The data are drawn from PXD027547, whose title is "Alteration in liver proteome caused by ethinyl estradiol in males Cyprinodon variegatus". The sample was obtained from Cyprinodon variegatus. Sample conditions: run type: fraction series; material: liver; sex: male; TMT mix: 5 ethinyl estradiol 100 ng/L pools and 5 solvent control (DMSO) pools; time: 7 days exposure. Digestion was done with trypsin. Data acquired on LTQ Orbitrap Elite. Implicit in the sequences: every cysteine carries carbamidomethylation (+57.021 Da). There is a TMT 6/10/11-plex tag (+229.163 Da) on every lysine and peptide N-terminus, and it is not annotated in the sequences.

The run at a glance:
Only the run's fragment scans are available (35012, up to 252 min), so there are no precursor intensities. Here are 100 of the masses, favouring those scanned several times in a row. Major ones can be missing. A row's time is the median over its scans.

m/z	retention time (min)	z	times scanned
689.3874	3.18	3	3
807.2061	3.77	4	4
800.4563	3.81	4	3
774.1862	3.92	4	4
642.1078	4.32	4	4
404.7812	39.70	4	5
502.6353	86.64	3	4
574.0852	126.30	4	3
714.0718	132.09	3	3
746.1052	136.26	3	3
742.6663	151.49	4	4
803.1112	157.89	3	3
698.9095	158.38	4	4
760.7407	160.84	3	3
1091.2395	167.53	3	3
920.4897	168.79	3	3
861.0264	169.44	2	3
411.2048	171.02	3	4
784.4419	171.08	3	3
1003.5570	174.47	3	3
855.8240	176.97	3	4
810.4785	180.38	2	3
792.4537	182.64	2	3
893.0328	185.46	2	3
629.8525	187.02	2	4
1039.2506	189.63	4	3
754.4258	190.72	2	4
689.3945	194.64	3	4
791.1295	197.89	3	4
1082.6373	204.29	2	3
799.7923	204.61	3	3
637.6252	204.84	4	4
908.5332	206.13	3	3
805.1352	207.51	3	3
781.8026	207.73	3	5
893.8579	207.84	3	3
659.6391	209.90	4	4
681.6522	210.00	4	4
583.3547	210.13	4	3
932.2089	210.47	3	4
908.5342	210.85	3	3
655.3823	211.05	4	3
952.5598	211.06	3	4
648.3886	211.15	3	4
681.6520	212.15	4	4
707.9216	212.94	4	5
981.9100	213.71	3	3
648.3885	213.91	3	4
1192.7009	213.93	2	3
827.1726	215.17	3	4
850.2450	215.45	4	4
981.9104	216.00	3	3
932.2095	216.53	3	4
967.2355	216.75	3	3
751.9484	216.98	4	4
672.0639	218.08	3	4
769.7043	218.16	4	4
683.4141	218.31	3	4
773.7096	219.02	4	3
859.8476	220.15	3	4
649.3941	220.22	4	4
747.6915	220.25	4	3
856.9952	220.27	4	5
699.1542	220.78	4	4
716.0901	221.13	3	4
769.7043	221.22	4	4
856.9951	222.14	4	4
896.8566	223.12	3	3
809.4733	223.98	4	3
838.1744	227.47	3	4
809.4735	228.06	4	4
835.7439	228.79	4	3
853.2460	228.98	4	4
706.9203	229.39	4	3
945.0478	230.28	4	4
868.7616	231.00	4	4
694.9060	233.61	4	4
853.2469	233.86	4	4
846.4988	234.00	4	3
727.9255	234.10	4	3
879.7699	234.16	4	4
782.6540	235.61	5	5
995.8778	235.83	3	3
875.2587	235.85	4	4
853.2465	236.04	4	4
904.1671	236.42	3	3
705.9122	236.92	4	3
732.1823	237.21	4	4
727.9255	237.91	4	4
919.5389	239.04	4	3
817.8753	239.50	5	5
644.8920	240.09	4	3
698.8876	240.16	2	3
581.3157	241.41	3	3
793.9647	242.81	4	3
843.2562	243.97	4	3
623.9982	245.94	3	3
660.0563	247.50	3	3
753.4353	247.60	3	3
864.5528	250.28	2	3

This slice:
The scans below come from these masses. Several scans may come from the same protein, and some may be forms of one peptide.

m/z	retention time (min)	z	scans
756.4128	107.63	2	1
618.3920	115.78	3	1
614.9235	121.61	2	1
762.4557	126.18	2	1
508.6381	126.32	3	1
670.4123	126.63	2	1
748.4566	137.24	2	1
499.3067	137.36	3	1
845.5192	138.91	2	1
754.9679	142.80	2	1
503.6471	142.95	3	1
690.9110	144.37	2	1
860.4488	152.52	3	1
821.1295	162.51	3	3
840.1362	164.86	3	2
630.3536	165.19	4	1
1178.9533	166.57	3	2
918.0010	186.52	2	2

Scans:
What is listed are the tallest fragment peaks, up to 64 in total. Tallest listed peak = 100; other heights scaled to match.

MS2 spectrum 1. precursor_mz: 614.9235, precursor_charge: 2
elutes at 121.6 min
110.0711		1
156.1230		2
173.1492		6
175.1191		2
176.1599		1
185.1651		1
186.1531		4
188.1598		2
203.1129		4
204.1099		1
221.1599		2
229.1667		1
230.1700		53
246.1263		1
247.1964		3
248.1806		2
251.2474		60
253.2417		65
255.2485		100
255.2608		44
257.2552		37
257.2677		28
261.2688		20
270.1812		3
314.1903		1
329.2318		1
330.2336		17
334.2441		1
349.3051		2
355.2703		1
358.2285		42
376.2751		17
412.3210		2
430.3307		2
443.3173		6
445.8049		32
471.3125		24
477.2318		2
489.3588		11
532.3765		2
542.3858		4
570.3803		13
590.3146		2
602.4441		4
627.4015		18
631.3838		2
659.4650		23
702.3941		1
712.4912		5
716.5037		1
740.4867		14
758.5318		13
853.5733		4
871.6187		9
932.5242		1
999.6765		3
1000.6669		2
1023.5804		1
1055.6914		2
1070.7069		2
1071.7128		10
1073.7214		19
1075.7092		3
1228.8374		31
Proposed sequence: QLVGLLK, probability 99%
From: Glutaredoxin 3 (A0A3Q2DER2)
Fragment ions: cleaved tag (230.17) | int LVG (270.18) | y4++ (330.23) | b1 (358.23) | y1 (376.28) | a2 (443.32) | b2 (471.31) | y2 (489.36) | a3 (542.39) | b3 (570.38) | y3 (602.44) | b4 (627.40) | y4 (659.47) | a5 (712.49) | b5 (740.49) | y5 (758.53) | b6 (853.57) | y6 (871.62) | precursor (1228.84)

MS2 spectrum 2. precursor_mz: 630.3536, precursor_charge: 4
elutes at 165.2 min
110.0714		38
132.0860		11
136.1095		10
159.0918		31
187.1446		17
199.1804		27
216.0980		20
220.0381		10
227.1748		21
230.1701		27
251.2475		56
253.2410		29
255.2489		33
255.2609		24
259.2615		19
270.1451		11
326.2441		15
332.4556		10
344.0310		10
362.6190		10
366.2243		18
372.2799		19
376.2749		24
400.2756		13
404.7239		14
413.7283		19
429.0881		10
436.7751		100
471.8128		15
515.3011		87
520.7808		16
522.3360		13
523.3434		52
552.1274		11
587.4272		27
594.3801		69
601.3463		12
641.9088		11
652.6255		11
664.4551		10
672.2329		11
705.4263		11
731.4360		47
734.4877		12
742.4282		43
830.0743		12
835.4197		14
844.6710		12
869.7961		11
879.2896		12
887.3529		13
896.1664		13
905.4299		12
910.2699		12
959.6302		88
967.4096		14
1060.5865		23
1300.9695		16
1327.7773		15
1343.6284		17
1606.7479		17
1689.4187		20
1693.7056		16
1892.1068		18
Proposed sequence: GIDNLTNTLSSLSELHAFK, probability 90%
From: Hemoglobin subunit alpha-B-like (A0A3Q2FW46) (or a close relative)
Fragment ions: imm H (110.07) | cleaved tag (230.17) | y4++ (366.22) | a2 (372.28) | y1 (376.27) | b2 (400.28) | b3 (515.30) | y2 (523.34) | y3 (594.38) | y4 (731.44) | b5 (742.43)

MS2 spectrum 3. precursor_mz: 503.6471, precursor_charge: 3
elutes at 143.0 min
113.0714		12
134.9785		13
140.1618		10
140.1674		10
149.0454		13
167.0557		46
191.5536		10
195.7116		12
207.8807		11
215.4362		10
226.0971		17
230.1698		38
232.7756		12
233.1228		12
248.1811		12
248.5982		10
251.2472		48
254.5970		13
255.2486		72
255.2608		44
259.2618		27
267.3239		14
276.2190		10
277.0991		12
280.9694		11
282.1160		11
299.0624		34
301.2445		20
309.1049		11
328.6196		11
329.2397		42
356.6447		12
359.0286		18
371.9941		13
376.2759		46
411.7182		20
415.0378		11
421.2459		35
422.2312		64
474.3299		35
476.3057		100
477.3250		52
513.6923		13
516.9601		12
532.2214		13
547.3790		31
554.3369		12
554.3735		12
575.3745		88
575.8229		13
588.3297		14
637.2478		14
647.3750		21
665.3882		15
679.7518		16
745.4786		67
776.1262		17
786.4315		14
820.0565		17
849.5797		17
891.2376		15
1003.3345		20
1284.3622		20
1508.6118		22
Proposed sequence: VFVIGVGMTK, probability 99%
From: Sterol carrier protein 2 (A0A3Q2CYW3)
Fragment ions: cleaved tag (230.17) | a1 (301.24) | b1 (329.24) | y1 (376.28) | b2 (476.31) | y2 (477.33) | a3 (547.38) | b3 (575.37) | y4-H2O (647.38) | y4 (665.39) | b5 (745.48)

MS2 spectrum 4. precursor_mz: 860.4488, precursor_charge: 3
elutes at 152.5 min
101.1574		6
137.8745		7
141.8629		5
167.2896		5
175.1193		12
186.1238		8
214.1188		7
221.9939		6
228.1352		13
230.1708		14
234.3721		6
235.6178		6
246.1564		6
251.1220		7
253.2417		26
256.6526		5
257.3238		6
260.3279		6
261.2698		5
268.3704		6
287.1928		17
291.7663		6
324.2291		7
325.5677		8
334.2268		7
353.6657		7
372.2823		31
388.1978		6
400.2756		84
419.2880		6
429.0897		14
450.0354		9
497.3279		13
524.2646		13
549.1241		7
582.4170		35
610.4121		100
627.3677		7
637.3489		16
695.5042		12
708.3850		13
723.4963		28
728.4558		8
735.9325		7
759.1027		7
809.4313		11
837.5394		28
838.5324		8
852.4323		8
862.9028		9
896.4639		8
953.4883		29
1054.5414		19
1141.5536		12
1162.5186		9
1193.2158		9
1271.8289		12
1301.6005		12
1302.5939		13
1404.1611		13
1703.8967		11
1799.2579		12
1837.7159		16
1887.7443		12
Proposed sequence: GIPIINVNNNCSTGSTALFMAR, probability 99%
From: Sterol carrier protein 2 (A0A3Q2CYW3)
Fragment ions: y1 (175.12) | int NV-CO (186.12) | int NV (214.12) | int IN (228.14) | cleaved tag (230.17) | y2 (246.16) | b1 (287.19) | int IPI (324.23) | a2 (372.28) | b2 (400.28) | b3 (497.33) | y4 (524.26) | a4 (582.42) | b4 (610.41) | y5 (637.35) | a5 (695.50) | y6 (708.39) | b5 (723.50) | y7 (809.43) | b6 (837.54) | y16-H2O++ (862.90) | y8 (896.46) | y9 (953.49) | y10 (1054.54) | y12 (1301.60) | y12 isotope (1302.59)

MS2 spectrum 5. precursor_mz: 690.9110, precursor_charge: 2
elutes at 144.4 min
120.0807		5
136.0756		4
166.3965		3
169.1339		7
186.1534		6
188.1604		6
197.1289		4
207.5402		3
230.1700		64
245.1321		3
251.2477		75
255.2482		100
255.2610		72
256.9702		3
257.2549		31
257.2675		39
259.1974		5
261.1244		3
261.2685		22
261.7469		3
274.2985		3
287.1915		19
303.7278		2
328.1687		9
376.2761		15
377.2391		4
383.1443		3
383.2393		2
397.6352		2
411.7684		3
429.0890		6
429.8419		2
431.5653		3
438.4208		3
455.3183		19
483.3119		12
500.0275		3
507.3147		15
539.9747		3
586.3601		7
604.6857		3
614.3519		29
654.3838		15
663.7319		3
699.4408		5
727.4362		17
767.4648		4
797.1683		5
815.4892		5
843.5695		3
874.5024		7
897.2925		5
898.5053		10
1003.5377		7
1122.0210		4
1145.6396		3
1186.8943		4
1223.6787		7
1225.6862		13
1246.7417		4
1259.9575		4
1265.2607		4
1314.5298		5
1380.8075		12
Proposed sequence: GPVMLFMK, probability 99%
From: Glutaredoxin 3 (A0A3Q2DER2)
Fragment ions: imm F (120.08) | cleaved tag (230.17) | a1 (259.20) | b1 (287.19) | int PVM (328.17) | y1 (376.28) | a3 (455.32) | b3 (483.31) | y2 (507.31) | a4 (586.36) | b4 (614.35) | y3 (654.38) | a5 (699.44) | b5 (727.44) | y4 (767.46) | b6 (874.50) | y5 (898.51) | precursor (1380.81)

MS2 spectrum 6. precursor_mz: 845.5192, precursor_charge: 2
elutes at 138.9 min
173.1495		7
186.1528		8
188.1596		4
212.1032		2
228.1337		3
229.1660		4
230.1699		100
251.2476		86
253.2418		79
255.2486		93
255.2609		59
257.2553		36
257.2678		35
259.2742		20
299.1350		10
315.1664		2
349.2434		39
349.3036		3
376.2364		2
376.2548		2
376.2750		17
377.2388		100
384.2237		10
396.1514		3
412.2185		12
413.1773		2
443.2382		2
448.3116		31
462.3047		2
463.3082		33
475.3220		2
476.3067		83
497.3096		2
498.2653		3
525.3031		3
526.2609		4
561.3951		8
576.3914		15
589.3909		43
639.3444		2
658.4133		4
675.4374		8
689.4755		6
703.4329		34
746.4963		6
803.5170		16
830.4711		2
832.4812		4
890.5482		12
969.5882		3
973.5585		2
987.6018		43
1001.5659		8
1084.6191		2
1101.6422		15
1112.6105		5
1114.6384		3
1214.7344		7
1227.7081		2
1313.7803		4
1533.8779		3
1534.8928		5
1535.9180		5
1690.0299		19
Proposed sequence: FVINPSGGLISK, probability 99%
From: Sterol carrier protein 2 (A0A3Q2CYW3)
Fragment ions: int NP (212.10) | int IN (228.13) | cleaved tag (230.17) | int NPS (299.14) | int SGGL (315.17) | a1 (349.24) | y1 (376.28) | b1 (377.24) | int INPS (412.22) | a2 (448.31) | y2 (463.31) | b2 (476.31) | int PSGGLI (525.30) | a3 (561.40) | y3 (576.39) | b3 (589.39) | a4 (675.44) | y4 (689.48) | b4 (703.43) | y5 (746.50) | y6 (803.52) | y7 (890.55) | y8-H2O (969.59) | y8 (987.60) | b8 (1001.57) | y9-NH3 (1084.62) | y9 (1101.64) | b9 (1114.64) | y10 (1214.73) | precursor (1690.03)

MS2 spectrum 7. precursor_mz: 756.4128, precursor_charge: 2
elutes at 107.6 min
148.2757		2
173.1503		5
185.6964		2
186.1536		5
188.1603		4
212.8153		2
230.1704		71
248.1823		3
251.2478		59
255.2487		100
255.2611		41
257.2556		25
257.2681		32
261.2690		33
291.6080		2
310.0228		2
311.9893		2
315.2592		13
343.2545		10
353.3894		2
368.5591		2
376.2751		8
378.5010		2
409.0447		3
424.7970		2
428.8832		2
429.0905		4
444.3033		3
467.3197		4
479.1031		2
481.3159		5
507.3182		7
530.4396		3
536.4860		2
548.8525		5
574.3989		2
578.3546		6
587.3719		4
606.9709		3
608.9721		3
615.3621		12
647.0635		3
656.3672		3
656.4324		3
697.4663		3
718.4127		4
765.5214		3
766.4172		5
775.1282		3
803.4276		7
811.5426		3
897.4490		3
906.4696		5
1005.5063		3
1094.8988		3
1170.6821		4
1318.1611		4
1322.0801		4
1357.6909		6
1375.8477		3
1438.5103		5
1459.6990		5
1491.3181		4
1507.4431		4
Proposed sequence: ITGNMGMAMK, probability 90%
From: Sterol carrier protein 2 (A0A3Q2CYW3)
Fragment ions: cleaved tag (230.17) | a1 (315.26) | b1 (343.25) | y1 (376.28) | b2 (444.30) | y2 (507.32) | y3 (578.35) | a4 (587.37) | b4 (615.36) | y5 (766.42) | b6 (803.43) | y6 (897.45) | b8 (1005.51)

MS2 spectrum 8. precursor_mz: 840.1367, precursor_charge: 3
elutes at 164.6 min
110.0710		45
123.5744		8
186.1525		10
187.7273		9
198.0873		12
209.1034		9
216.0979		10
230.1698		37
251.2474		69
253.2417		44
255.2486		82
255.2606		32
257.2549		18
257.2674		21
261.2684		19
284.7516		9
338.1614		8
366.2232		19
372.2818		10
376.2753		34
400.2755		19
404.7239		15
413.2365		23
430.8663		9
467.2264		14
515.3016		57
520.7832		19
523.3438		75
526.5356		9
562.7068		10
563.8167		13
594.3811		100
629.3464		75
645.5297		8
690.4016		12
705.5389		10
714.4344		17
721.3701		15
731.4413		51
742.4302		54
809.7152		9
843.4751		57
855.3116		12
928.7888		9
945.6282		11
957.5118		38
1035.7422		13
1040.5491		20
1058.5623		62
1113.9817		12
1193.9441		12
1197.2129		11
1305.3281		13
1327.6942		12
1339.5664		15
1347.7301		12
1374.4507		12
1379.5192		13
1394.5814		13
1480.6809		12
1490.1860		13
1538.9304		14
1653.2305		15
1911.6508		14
Same neutral mass as scan 2, in a different charge state. Recurring here: that scan's b2, b3, b5, y1, y2, y3, y4 and y4++.
Proposed sequence: GIDNLTNTLSSLSELHAFK, probability 99%
From: Hemoglobin subunit alpha-B-like (A0A3Q2FW46) (or a close relative)
Fragment ions: imm H (110.07) | int TN-H2O (198.09) | int HA (209.10) | int TN (216.10) | cleaved tag (230.17) | y4++ (366.22) | a2 (372.28) | y1 (376.28) | b2 (400.28) | int SELH (467.23) | b3 (515.30) | y2 (523.34) | y3 (594.38) | b4 (629.35) | a5 (714.43) | y4 (731.44) | b5 (742.43) | b6 (843.48) | b7 (957.51) | b8-H2O (1040.55) | b8 (1058.56) | b11-H2O (1327.69)

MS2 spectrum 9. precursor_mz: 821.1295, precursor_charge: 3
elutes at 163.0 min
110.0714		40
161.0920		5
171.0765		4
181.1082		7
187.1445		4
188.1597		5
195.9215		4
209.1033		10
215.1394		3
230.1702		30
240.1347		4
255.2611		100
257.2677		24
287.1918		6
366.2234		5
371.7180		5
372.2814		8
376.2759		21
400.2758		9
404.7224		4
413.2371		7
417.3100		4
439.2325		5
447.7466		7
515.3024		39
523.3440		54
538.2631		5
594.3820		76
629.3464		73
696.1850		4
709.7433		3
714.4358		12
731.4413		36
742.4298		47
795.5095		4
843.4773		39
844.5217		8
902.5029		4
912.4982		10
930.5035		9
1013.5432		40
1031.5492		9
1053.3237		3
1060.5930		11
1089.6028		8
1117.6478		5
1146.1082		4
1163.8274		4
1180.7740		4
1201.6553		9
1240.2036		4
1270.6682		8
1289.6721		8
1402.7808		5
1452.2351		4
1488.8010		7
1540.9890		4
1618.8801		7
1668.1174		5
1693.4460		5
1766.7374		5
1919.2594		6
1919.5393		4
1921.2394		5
Against scan 2, this peptide measures about 57.02 Da lighter. Recurring here: scan 2's y1, y2, y3, y4 and y4++.
Proposed sequence: IDNLTNTLSSLSELHAFK, probability 90%
From: Hemoglobin subunit alpha-B-like (A0A3Q2FW46) (or a close relative)
Fragment ions: imm H (110.07) | cleaved tag (230.17) | y4++ (366.22) | y1 (376.28) | y2 (523.34) | y3 (594.38) | y4 (731.44) | y5 (844.52) | y7 (1060.59) | b9 (1201.66) | b10-H2O (1270.67) | b12 (1488.80)

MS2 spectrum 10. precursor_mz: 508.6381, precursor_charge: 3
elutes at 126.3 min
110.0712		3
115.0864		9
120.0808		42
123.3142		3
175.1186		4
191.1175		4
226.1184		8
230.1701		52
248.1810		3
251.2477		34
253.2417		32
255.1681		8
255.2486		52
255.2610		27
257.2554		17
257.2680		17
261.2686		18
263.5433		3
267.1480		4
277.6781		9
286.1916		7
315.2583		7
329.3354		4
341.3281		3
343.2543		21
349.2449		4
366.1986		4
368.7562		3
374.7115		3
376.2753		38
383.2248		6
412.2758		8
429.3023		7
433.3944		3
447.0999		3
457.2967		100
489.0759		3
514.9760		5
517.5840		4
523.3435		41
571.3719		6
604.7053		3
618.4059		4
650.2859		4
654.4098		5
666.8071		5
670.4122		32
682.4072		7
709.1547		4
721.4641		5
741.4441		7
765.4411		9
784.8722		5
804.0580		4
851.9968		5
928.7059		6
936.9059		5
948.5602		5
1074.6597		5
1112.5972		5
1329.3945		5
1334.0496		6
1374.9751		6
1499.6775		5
Proposed sequence: LNPQTAFFK, probability 99%
From: Sterol carrier protein 2 (A0A3Q2CYW3)
Fragment ions: imm F (120.08) | cleaved tag (230.17) | a1 (315.26) | b1 (343.25) | y1 (376.28) | a2 (429.30) | b2 (457.30) | y2 (523.34) | a4 (654.41) | y3 (670.41) | b4 (682.41) | y4 (741.44) | b5-H2O (765.44)

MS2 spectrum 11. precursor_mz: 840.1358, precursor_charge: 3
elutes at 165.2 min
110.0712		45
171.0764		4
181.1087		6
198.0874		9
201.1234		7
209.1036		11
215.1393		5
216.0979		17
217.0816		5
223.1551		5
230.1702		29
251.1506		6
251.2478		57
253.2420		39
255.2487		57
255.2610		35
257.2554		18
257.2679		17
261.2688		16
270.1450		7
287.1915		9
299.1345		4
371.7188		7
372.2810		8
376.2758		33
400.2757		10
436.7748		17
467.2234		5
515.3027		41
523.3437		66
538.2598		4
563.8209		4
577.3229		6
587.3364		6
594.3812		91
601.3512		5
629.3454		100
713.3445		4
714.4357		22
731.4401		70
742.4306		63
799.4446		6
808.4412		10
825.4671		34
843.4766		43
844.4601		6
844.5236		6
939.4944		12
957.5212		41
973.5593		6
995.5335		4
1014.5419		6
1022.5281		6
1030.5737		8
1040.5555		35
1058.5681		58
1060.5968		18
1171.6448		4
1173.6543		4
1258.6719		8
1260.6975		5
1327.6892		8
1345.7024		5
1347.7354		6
Same neutral mass as scan 2, in a different charge state and at about the same time. The peaks in common include scan 2's b2, b3, b5, y1, y2, y3 and y4.
Proposed sequence: GIDNLTNTLSSLSELHAFK, probability 99%
From: Hemoglobin subunit alpha-B-like (A0A3Q2FW46) (or a close relative)
Fragment ions: imm H (110.07) | int HA-CO (181.11) | int TN-H2O (198.09) | int LS (201.12) | int HA (209.10) | int LT (215.14) | int TN (216.10) | int SE (217.08) | int LH-CO (223.16) | cleaved tag (230.17) | int LH (251.15) | b1 (287.19) | a2 (372.28) | y1 (376.28) | b2 (400.28) | int SELH (467.22) | b3 (515.30) | y2 (523.34) | y3 (594.38) | a4 (601.35) | b4 (629.35) | a5 (714.44) | y4 (731.44) | b5 (742.43) | b6-H2O (825.47) | b6 (843.48) | y5 (844.52) | b7 (957.52) | y6 (973.56) | a8 (1030.57) | b8-H2O (1040.56) | b8 (1058.57) | y7 (1060.60) | b9 (1171.64) | b10 (1258.67) | y10 (1347.74)

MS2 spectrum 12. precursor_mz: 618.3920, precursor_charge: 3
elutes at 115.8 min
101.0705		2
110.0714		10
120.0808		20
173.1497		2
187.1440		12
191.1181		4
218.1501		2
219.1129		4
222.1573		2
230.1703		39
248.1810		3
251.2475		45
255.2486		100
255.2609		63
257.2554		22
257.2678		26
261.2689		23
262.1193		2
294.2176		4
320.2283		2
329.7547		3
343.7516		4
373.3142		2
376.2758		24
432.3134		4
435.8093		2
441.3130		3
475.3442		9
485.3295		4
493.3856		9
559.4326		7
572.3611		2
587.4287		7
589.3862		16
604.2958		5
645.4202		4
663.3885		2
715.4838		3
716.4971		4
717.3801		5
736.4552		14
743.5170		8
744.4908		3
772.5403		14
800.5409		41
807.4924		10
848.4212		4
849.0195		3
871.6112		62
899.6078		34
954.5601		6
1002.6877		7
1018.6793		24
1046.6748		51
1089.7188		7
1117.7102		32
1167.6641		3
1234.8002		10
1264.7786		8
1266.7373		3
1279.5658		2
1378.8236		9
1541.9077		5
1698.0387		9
Proposed sequence: KVGGVFAFNVK, probability 99%
From: Sterol carrier protein 2 (A0A3Q2CYW3)
Fragment ions: imm F (120.08) | cleaved tag (230.17) | b1++ (294.22) | b2++ (343.75) | y1 (376.28) | y2 (475.34) | a1 (559.43) | y3-NH3 (572.36) | b1 (587.43) | y3 (589.39) | y4 (736.46) | b3 (743.52) | a4 (772.54) | b4 (800.54) | y5 (807.49) | a5 (871.61) | b5 (899.61) | y6 (954.56) | a6 (1018.68) | b6 (1046.67) | a7 (1089.72) | b7 (1117.71) | y9 (1167.66) | b8 (1264.78) | y10 (1266.74) | b9 (1378.82)

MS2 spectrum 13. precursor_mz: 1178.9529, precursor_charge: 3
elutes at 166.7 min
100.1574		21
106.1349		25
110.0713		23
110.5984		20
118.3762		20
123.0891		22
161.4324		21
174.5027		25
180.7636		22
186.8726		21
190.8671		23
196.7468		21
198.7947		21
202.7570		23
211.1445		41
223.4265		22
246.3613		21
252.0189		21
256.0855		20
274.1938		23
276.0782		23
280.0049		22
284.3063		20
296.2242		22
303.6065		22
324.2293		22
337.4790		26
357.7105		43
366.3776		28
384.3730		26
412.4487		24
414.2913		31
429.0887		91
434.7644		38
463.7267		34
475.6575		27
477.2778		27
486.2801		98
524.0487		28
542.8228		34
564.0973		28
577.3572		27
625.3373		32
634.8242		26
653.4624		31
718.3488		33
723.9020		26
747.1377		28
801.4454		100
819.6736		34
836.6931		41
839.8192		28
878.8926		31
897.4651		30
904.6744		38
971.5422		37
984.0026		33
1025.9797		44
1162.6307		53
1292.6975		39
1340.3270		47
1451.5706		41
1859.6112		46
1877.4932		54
Proposed sequence: AIYHSLGLTGIPIINVNNNCSTGSTALFMAR, probability 60%
From: Sterol carrier protein 2 (A0A3Q2CYW3), if the peptide is right
Fragment ions: imm H (110.07) | int IPI (324.23) | b4++ (357.71) | b2 (414.29) | b7-H2O++ (477.28) | b7++ (486.28) | b8++ (542.82) | b3 (577.36) | b5 (801.45) | b7 (971.54)

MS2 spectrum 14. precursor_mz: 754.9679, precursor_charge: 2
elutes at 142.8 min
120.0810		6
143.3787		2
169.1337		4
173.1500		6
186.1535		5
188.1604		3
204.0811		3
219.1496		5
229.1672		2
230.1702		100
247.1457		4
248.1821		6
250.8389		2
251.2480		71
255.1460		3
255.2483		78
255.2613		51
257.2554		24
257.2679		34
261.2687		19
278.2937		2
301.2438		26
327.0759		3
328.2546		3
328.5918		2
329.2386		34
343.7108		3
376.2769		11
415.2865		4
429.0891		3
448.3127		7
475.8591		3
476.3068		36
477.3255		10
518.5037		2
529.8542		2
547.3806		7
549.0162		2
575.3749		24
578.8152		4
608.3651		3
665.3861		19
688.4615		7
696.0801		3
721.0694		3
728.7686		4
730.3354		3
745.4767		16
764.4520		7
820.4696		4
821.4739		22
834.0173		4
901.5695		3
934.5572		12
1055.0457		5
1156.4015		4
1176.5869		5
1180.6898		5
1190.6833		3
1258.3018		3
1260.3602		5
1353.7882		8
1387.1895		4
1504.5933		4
Same neutral mass as scan 3, at another charge and at about the same time. Shared peaks include that scan's b1, b2, b3, b5, y1, y2 and y4.
Proposed sequence: VFVIGVGMTK, probability 99%
From: Sterol carrier protein 2 (A0A3Q2CYW3)
Fragment ions: imm F (120.08) | cleaved tag (230.17) | a1 (301.24) | b1 (329.24) | y1 (376.28) | a2 (448.31) | b2 (476.31) | y2 (477.33) | a3 (547.38) | b3 (575.37) | y3 (608.37) | y4 (665.39) | b4 (688.46) | b5 (745.48) | y5 (764.45) | y6 (821.47) | b7 (901.57) | y7 (934.56) | y9 (1180.69)

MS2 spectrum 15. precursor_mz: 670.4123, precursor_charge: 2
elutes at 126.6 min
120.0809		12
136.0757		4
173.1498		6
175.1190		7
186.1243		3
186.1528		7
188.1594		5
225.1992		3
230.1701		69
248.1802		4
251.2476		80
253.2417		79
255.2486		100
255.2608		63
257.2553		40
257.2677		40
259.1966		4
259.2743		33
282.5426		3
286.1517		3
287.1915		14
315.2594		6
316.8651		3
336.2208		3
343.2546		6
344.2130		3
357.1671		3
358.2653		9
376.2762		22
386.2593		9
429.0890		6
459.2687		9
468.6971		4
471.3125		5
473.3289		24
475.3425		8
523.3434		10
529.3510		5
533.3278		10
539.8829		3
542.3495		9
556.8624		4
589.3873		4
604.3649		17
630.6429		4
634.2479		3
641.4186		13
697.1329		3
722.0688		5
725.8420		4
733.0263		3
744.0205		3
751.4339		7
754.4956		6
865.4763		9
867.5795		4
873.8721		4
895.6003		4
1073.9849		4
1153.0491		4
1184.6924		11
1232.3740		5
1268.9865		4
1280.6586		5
Against scan 12, this peptide measures about 513.34 Da lighter. The peaks in common include that scan's y1, y2 and y3. Shifted by that mass: that scan's b4 to 287.19 (b1 here), b5 to 386.26 (b2 here), b6 to 533.33 (b3 here), b7 to 604.36 (b4 here), b8 to 751.43 (b5 here).
Proposed sequence: GVFAFNVK, probability 90%
From: Sterol carrier protein 2 (A0A3Q2CYW3)
Fragment ions: imm F (120.08) | cleaved tag (230.17) | a1 (259.20) | b1 (287.19) | a2 (358.27) | y1 (376.28) | b2 (386.26) | y2 (475.34) | b3 (533.33) | y3 (589.39) | b4 (604.36) | b5 (751.43) | b6 (865.48)

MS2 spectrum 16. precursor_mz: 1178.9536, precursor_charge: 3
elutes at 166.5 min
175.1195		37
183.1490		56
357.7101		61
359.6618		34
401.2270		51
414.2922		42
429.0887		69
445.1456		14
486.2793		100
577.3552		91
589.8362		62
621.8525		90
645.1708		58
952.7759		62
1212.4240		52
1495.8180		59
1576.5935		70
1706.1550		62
Proposed sequence: AIYHSLGLTGIPIINVNNNCSTGSTALFMAR, probability 60%
From: Sterol carrier protein 2 (A0A3Q2CYW3), if the peptide is right
Fragment ions: y1 (175.12) | b4++ (357.71) | b5++ (401.23) | b2 (414.29) | b7++ (486.28) | b3 (577.36) | b10++ (621.85)

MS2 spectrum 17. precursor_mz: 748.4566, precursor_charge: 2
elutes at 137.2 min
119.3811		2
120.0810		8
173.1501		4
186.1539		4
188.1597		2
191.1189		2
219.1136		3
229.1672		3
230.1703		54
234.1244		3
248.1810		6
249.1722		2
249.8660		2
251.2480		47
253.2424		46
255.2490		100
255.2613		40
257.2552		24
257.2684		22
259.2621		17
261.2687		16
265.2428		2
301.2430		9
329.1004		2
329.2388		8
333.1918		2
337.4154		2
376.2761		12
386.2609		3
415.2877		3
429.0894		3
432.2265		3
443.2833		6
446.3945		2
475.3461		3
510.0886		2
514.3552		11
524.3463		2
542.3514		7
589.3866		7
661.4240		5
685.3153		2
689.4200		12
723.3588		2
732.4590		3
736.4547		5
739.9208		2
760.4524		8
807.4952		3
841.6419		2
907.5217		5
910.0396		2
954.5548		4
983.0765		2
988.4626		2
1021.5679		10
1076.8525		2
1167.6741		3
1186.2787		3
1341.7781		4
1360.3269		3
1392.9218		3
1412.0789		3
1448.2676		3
Relative to scan 15, this peptide measures about 156.09 Da heavier. Recurring here: scan 15's y1, y2 and y3. Shifted by that mass: scan 15's b1 to 443.28 (b3 here), b2 to 542.35 (b4 here), b3 to 689.42 (b5 here), b4 to 760.45 (b6 here), b5 to 907.52 (b7 here).
Proposed sequence: VGGVFAFNVK, probability 99%
From: Sterol carrier protein 2 (A0A3Q2CYW3)
Fragment ions: imm F (120.08) | cleaved tag (230.17) | a1 (301.24) | b1 (329.24) | y1 (376.28) | b2 (386.26) | a3 (415.29) | b3 (443.28) | y2 (475.35) | a4 (514.36) | b4-H2O (524.35) | b4 (542.35) | y3 (589.39) | a5 (661.42) | b5 (689.42) | a6 (732.46) | y4 (736.45) | b6 (760.45) | y5 (807.50) | b7 (907.52) | y6 (954.55) | b8 (1021.57) | y9 (1167.67)

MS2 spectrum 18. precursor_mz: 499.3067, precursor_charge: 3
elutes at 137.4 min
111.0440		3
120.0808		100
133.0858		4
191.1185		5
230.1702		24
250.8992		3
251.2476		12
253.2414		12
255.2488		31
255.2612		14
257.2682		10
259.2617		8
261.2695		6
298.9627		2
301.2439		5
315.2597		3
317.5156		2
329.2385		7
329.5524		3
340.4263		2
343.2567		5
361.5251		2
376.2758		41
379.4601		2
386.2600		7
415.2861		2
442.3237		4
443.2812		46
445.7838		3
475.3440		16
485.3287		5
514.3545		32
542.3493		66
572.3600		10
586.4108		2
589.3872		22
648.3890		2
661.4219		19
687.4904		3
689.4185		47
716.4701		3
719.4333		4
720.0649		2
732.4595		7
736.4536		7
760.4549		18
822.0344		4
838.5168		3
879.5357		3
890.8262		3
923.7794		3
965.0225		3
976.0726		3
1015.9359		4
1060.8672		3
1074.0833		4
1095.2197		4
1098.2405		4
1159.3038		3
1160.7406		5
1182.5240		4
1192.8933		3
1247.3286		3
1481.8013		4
Same neutral mass as scan 17, at another charge and at about the same time. The peaks in common include that scan's b3, b4, b5, b6, y1, y2, y3 and y4.
Proposed sequence: VGGVFAFNVK, probability 99%
From: Sterol carrier protein 2 (A0A3Q2CYW3)
Fragment ions: imm F (120.08) | cleaved tag (230.17) | a1 (301.24) | b1 (329.24) | y1 (376.28) | b2 (386.26) | a3 (415.29) | b3 (443.28) | y2 (475.34) | a4 (514.35) | b4 (542.35) | y3-NH3 (572.36) | y3 (589.39) | a5 (661.42) | b5 (689.42) | y4-NH3 (719.43) | a6 (732.46) | y4 (736.45) | b6 (760.45)

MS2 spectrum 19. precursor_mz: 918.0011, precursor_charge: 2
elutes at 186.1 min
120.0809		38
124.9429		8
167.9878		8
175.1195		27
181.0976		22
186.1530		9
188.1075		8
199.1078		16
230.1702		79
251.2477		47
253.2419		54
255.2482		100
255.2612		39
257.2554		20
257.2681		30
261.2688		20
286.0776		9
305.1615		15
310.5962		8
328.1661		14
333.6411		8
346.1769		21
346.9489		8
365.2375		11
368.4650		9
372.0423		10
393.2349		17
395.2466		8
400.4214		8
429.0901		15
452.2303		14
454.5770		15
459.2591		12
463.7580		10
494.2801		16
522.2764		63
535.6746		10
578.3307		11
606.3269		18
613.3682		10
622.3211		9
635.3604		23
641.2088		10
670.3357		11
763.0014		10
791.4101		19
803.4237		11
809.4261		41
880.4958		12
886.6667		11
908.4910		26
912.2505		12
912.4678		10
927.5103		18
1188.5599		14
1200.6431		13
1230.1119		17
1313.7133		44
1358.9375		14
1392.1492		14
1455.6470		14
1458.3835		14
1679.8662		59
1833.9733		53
Proposed sequence: YEISSVPTFLFFR, probability 99%
From: Glutaredoxin 3 (A0A3Q2DER2)
Fragment ions: imm F (120.08) | y1 (175.12) | cleaved tag (230.17) | y2-NH3 (305.16) | int PTF-H2O (328.17) | int PTF (346.18) | a1 (365.24) | b1 (393.23) | y3-NH3 (452.23) | int PTFL (459.26) | a2 (494.28) | b2 (522.28) | int PTFLF (606.33) | b3 (635.36) | b5-H2O (791.41) | b5 (809.43) | a6 (880.50) | b6 (908.49) | y7 (927.51) | y10 (1200.64)

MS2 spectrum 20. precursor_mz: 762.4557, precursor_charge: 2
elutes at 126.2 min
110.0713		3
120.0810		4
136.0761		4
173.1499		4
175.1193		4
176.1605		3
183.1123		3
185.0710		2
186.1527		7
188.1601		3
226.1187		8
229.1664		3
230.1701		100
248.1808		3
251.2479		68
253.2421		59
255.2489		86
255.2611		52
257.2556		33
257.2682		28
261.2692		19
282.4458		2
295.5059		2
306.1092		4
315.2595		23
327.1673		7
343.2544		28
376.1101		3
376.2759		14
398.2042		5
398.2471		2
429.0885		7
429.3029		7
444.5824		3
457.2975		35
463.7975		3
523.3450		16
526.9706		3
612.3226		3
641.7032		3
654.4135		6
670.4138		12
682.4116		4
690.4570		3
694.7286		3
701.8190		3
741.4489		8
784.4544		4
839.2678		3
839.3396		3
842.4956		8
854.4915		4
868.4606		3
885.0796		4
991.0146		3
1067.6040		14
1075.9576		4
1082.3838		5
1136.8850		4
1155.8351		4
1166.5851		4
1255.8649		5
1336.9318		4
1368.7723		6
Same neutral mass as scan 10, at another charge and at about the same time. Recurring here: scan 10's b1, b2, b4, y1, y2, y3 and y4.
Proposed sequence: LNPQTAFFK, probability 99%
From: Sterol carrier protein 2 (A0A3Q2CYW3)
Fragment ions: imm F (120.08) | cleaved tag (230.17) | a1 (315.26) | int PQT (327.17) | b1 (343.25) | y1 (376.28) | int PQTA (398.20) | a2 (429.30) | b2 (457.30) | y2 (523.35) | a4 (654.41) | y3 (670.41) | b4 (682.41) | y4 (741.45) | y5 (842.50) | b6 (854.49) | y7 (1067.60)

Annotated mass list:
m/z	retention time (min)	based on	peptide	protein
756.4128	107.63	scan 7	ITGNMGMAMK	Sterol carrier protein 2 (A0A3Q2CYW3)
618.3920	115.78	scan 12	KVGGVFAFNVK	Sterol carrier protein 2 (A0A3Q2CYW3)
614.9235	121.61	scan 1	QLVGLLK	Glutaredoxin 3 (A0A3Q2DER2)
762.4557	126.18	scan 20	LNPQTAFFK	Sterol carrier protein 2 (A0A3Q2CYW3)
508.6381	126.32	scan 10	LNPQTAFFK	Sterol carrier protein 2 (A0A3Q2CYW3)
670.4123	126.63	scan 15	GVFAFNVK	Sterol carrier protein 2 (A0A3Q2CYW3)
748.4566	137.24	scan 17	VGGVFAFNVK	Sterol carrier protein 2 (A0A3Q2CYW3)
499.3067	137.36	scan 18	VGGVFAFNVK	Sterol carrier protein 2 (A0A3Q2CYW3)
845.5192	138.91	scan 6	FVINPSGGLISK	Sterol carrier protein 2 (A0A3Q2CYW3)
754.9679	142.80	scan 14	VFVIGVGMTK	Sterol carrier protein 2 (A0A3Q2CYW3)
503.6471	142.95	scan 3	VFVIGVGMTK	Sterol carrier protein 2 (A0A3Q2CYW3)
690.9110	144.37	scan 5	GPVMLFMK	Glutaredoxin 3 (A0A3Q2DER2)
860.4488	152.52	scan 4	GIPIINVNNNCSTGSTALFMAR	Sterol carrier protein 2 (A0A3Q2CYW3)
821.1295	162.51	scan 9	IDNLTNTLSSLSELHAFK	Hemoglobin subunit alpha-B-like (A0A3Q2FW46) (or a close relative)
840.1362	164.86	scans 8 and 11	GIDNLTNTLSSLSELHAFK	Hemoglobin subunit alpha-B-like (A0A3Q2FW46) (or a close relative)
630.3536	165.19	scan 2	GIDNLTNTLSSLSELHAFK	Hemoglobin subunit alpha-B-like (A0A3Q2FW46) (or a close relative)
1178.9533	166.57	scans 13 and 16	AIYHSLGLTGIPIINVNNNCSTGSTALFMAR (uncertain)	Sterol carrier protein 2 (A0A3Q2CYW3), if the peptide is right
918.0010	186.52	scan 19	YEISSVPTFLFFR	Glutaredoxin 3 (A0A3Q2DER2)

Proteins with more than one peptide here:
- Scans 1, 5 and 19: 3 peptides of Glutaredoxin 3 (A0A3Q2DER2). These scans cover residues 80-92, 161-167 and 243-250 of its 332 residues.
- Scans 2, 8, 9 and 11: 2 peptides of Hemoglobin subunit alpha-B-like (A0A3Q2FW46). These scans cover residues 74-92 of its 143 residues.
- Scans 3, 4, 6, 7, 10, 12, 14, 15, 17, 18 and 20: 8 peptides of Sterol carrier protein 2 (A0A3Q2CYW3). These scans cover residues 9-18, 76-97, 334-345, 445-455, 503-511 and 516-525 of its 538 residues. Scans 13 and 16 may belong here too.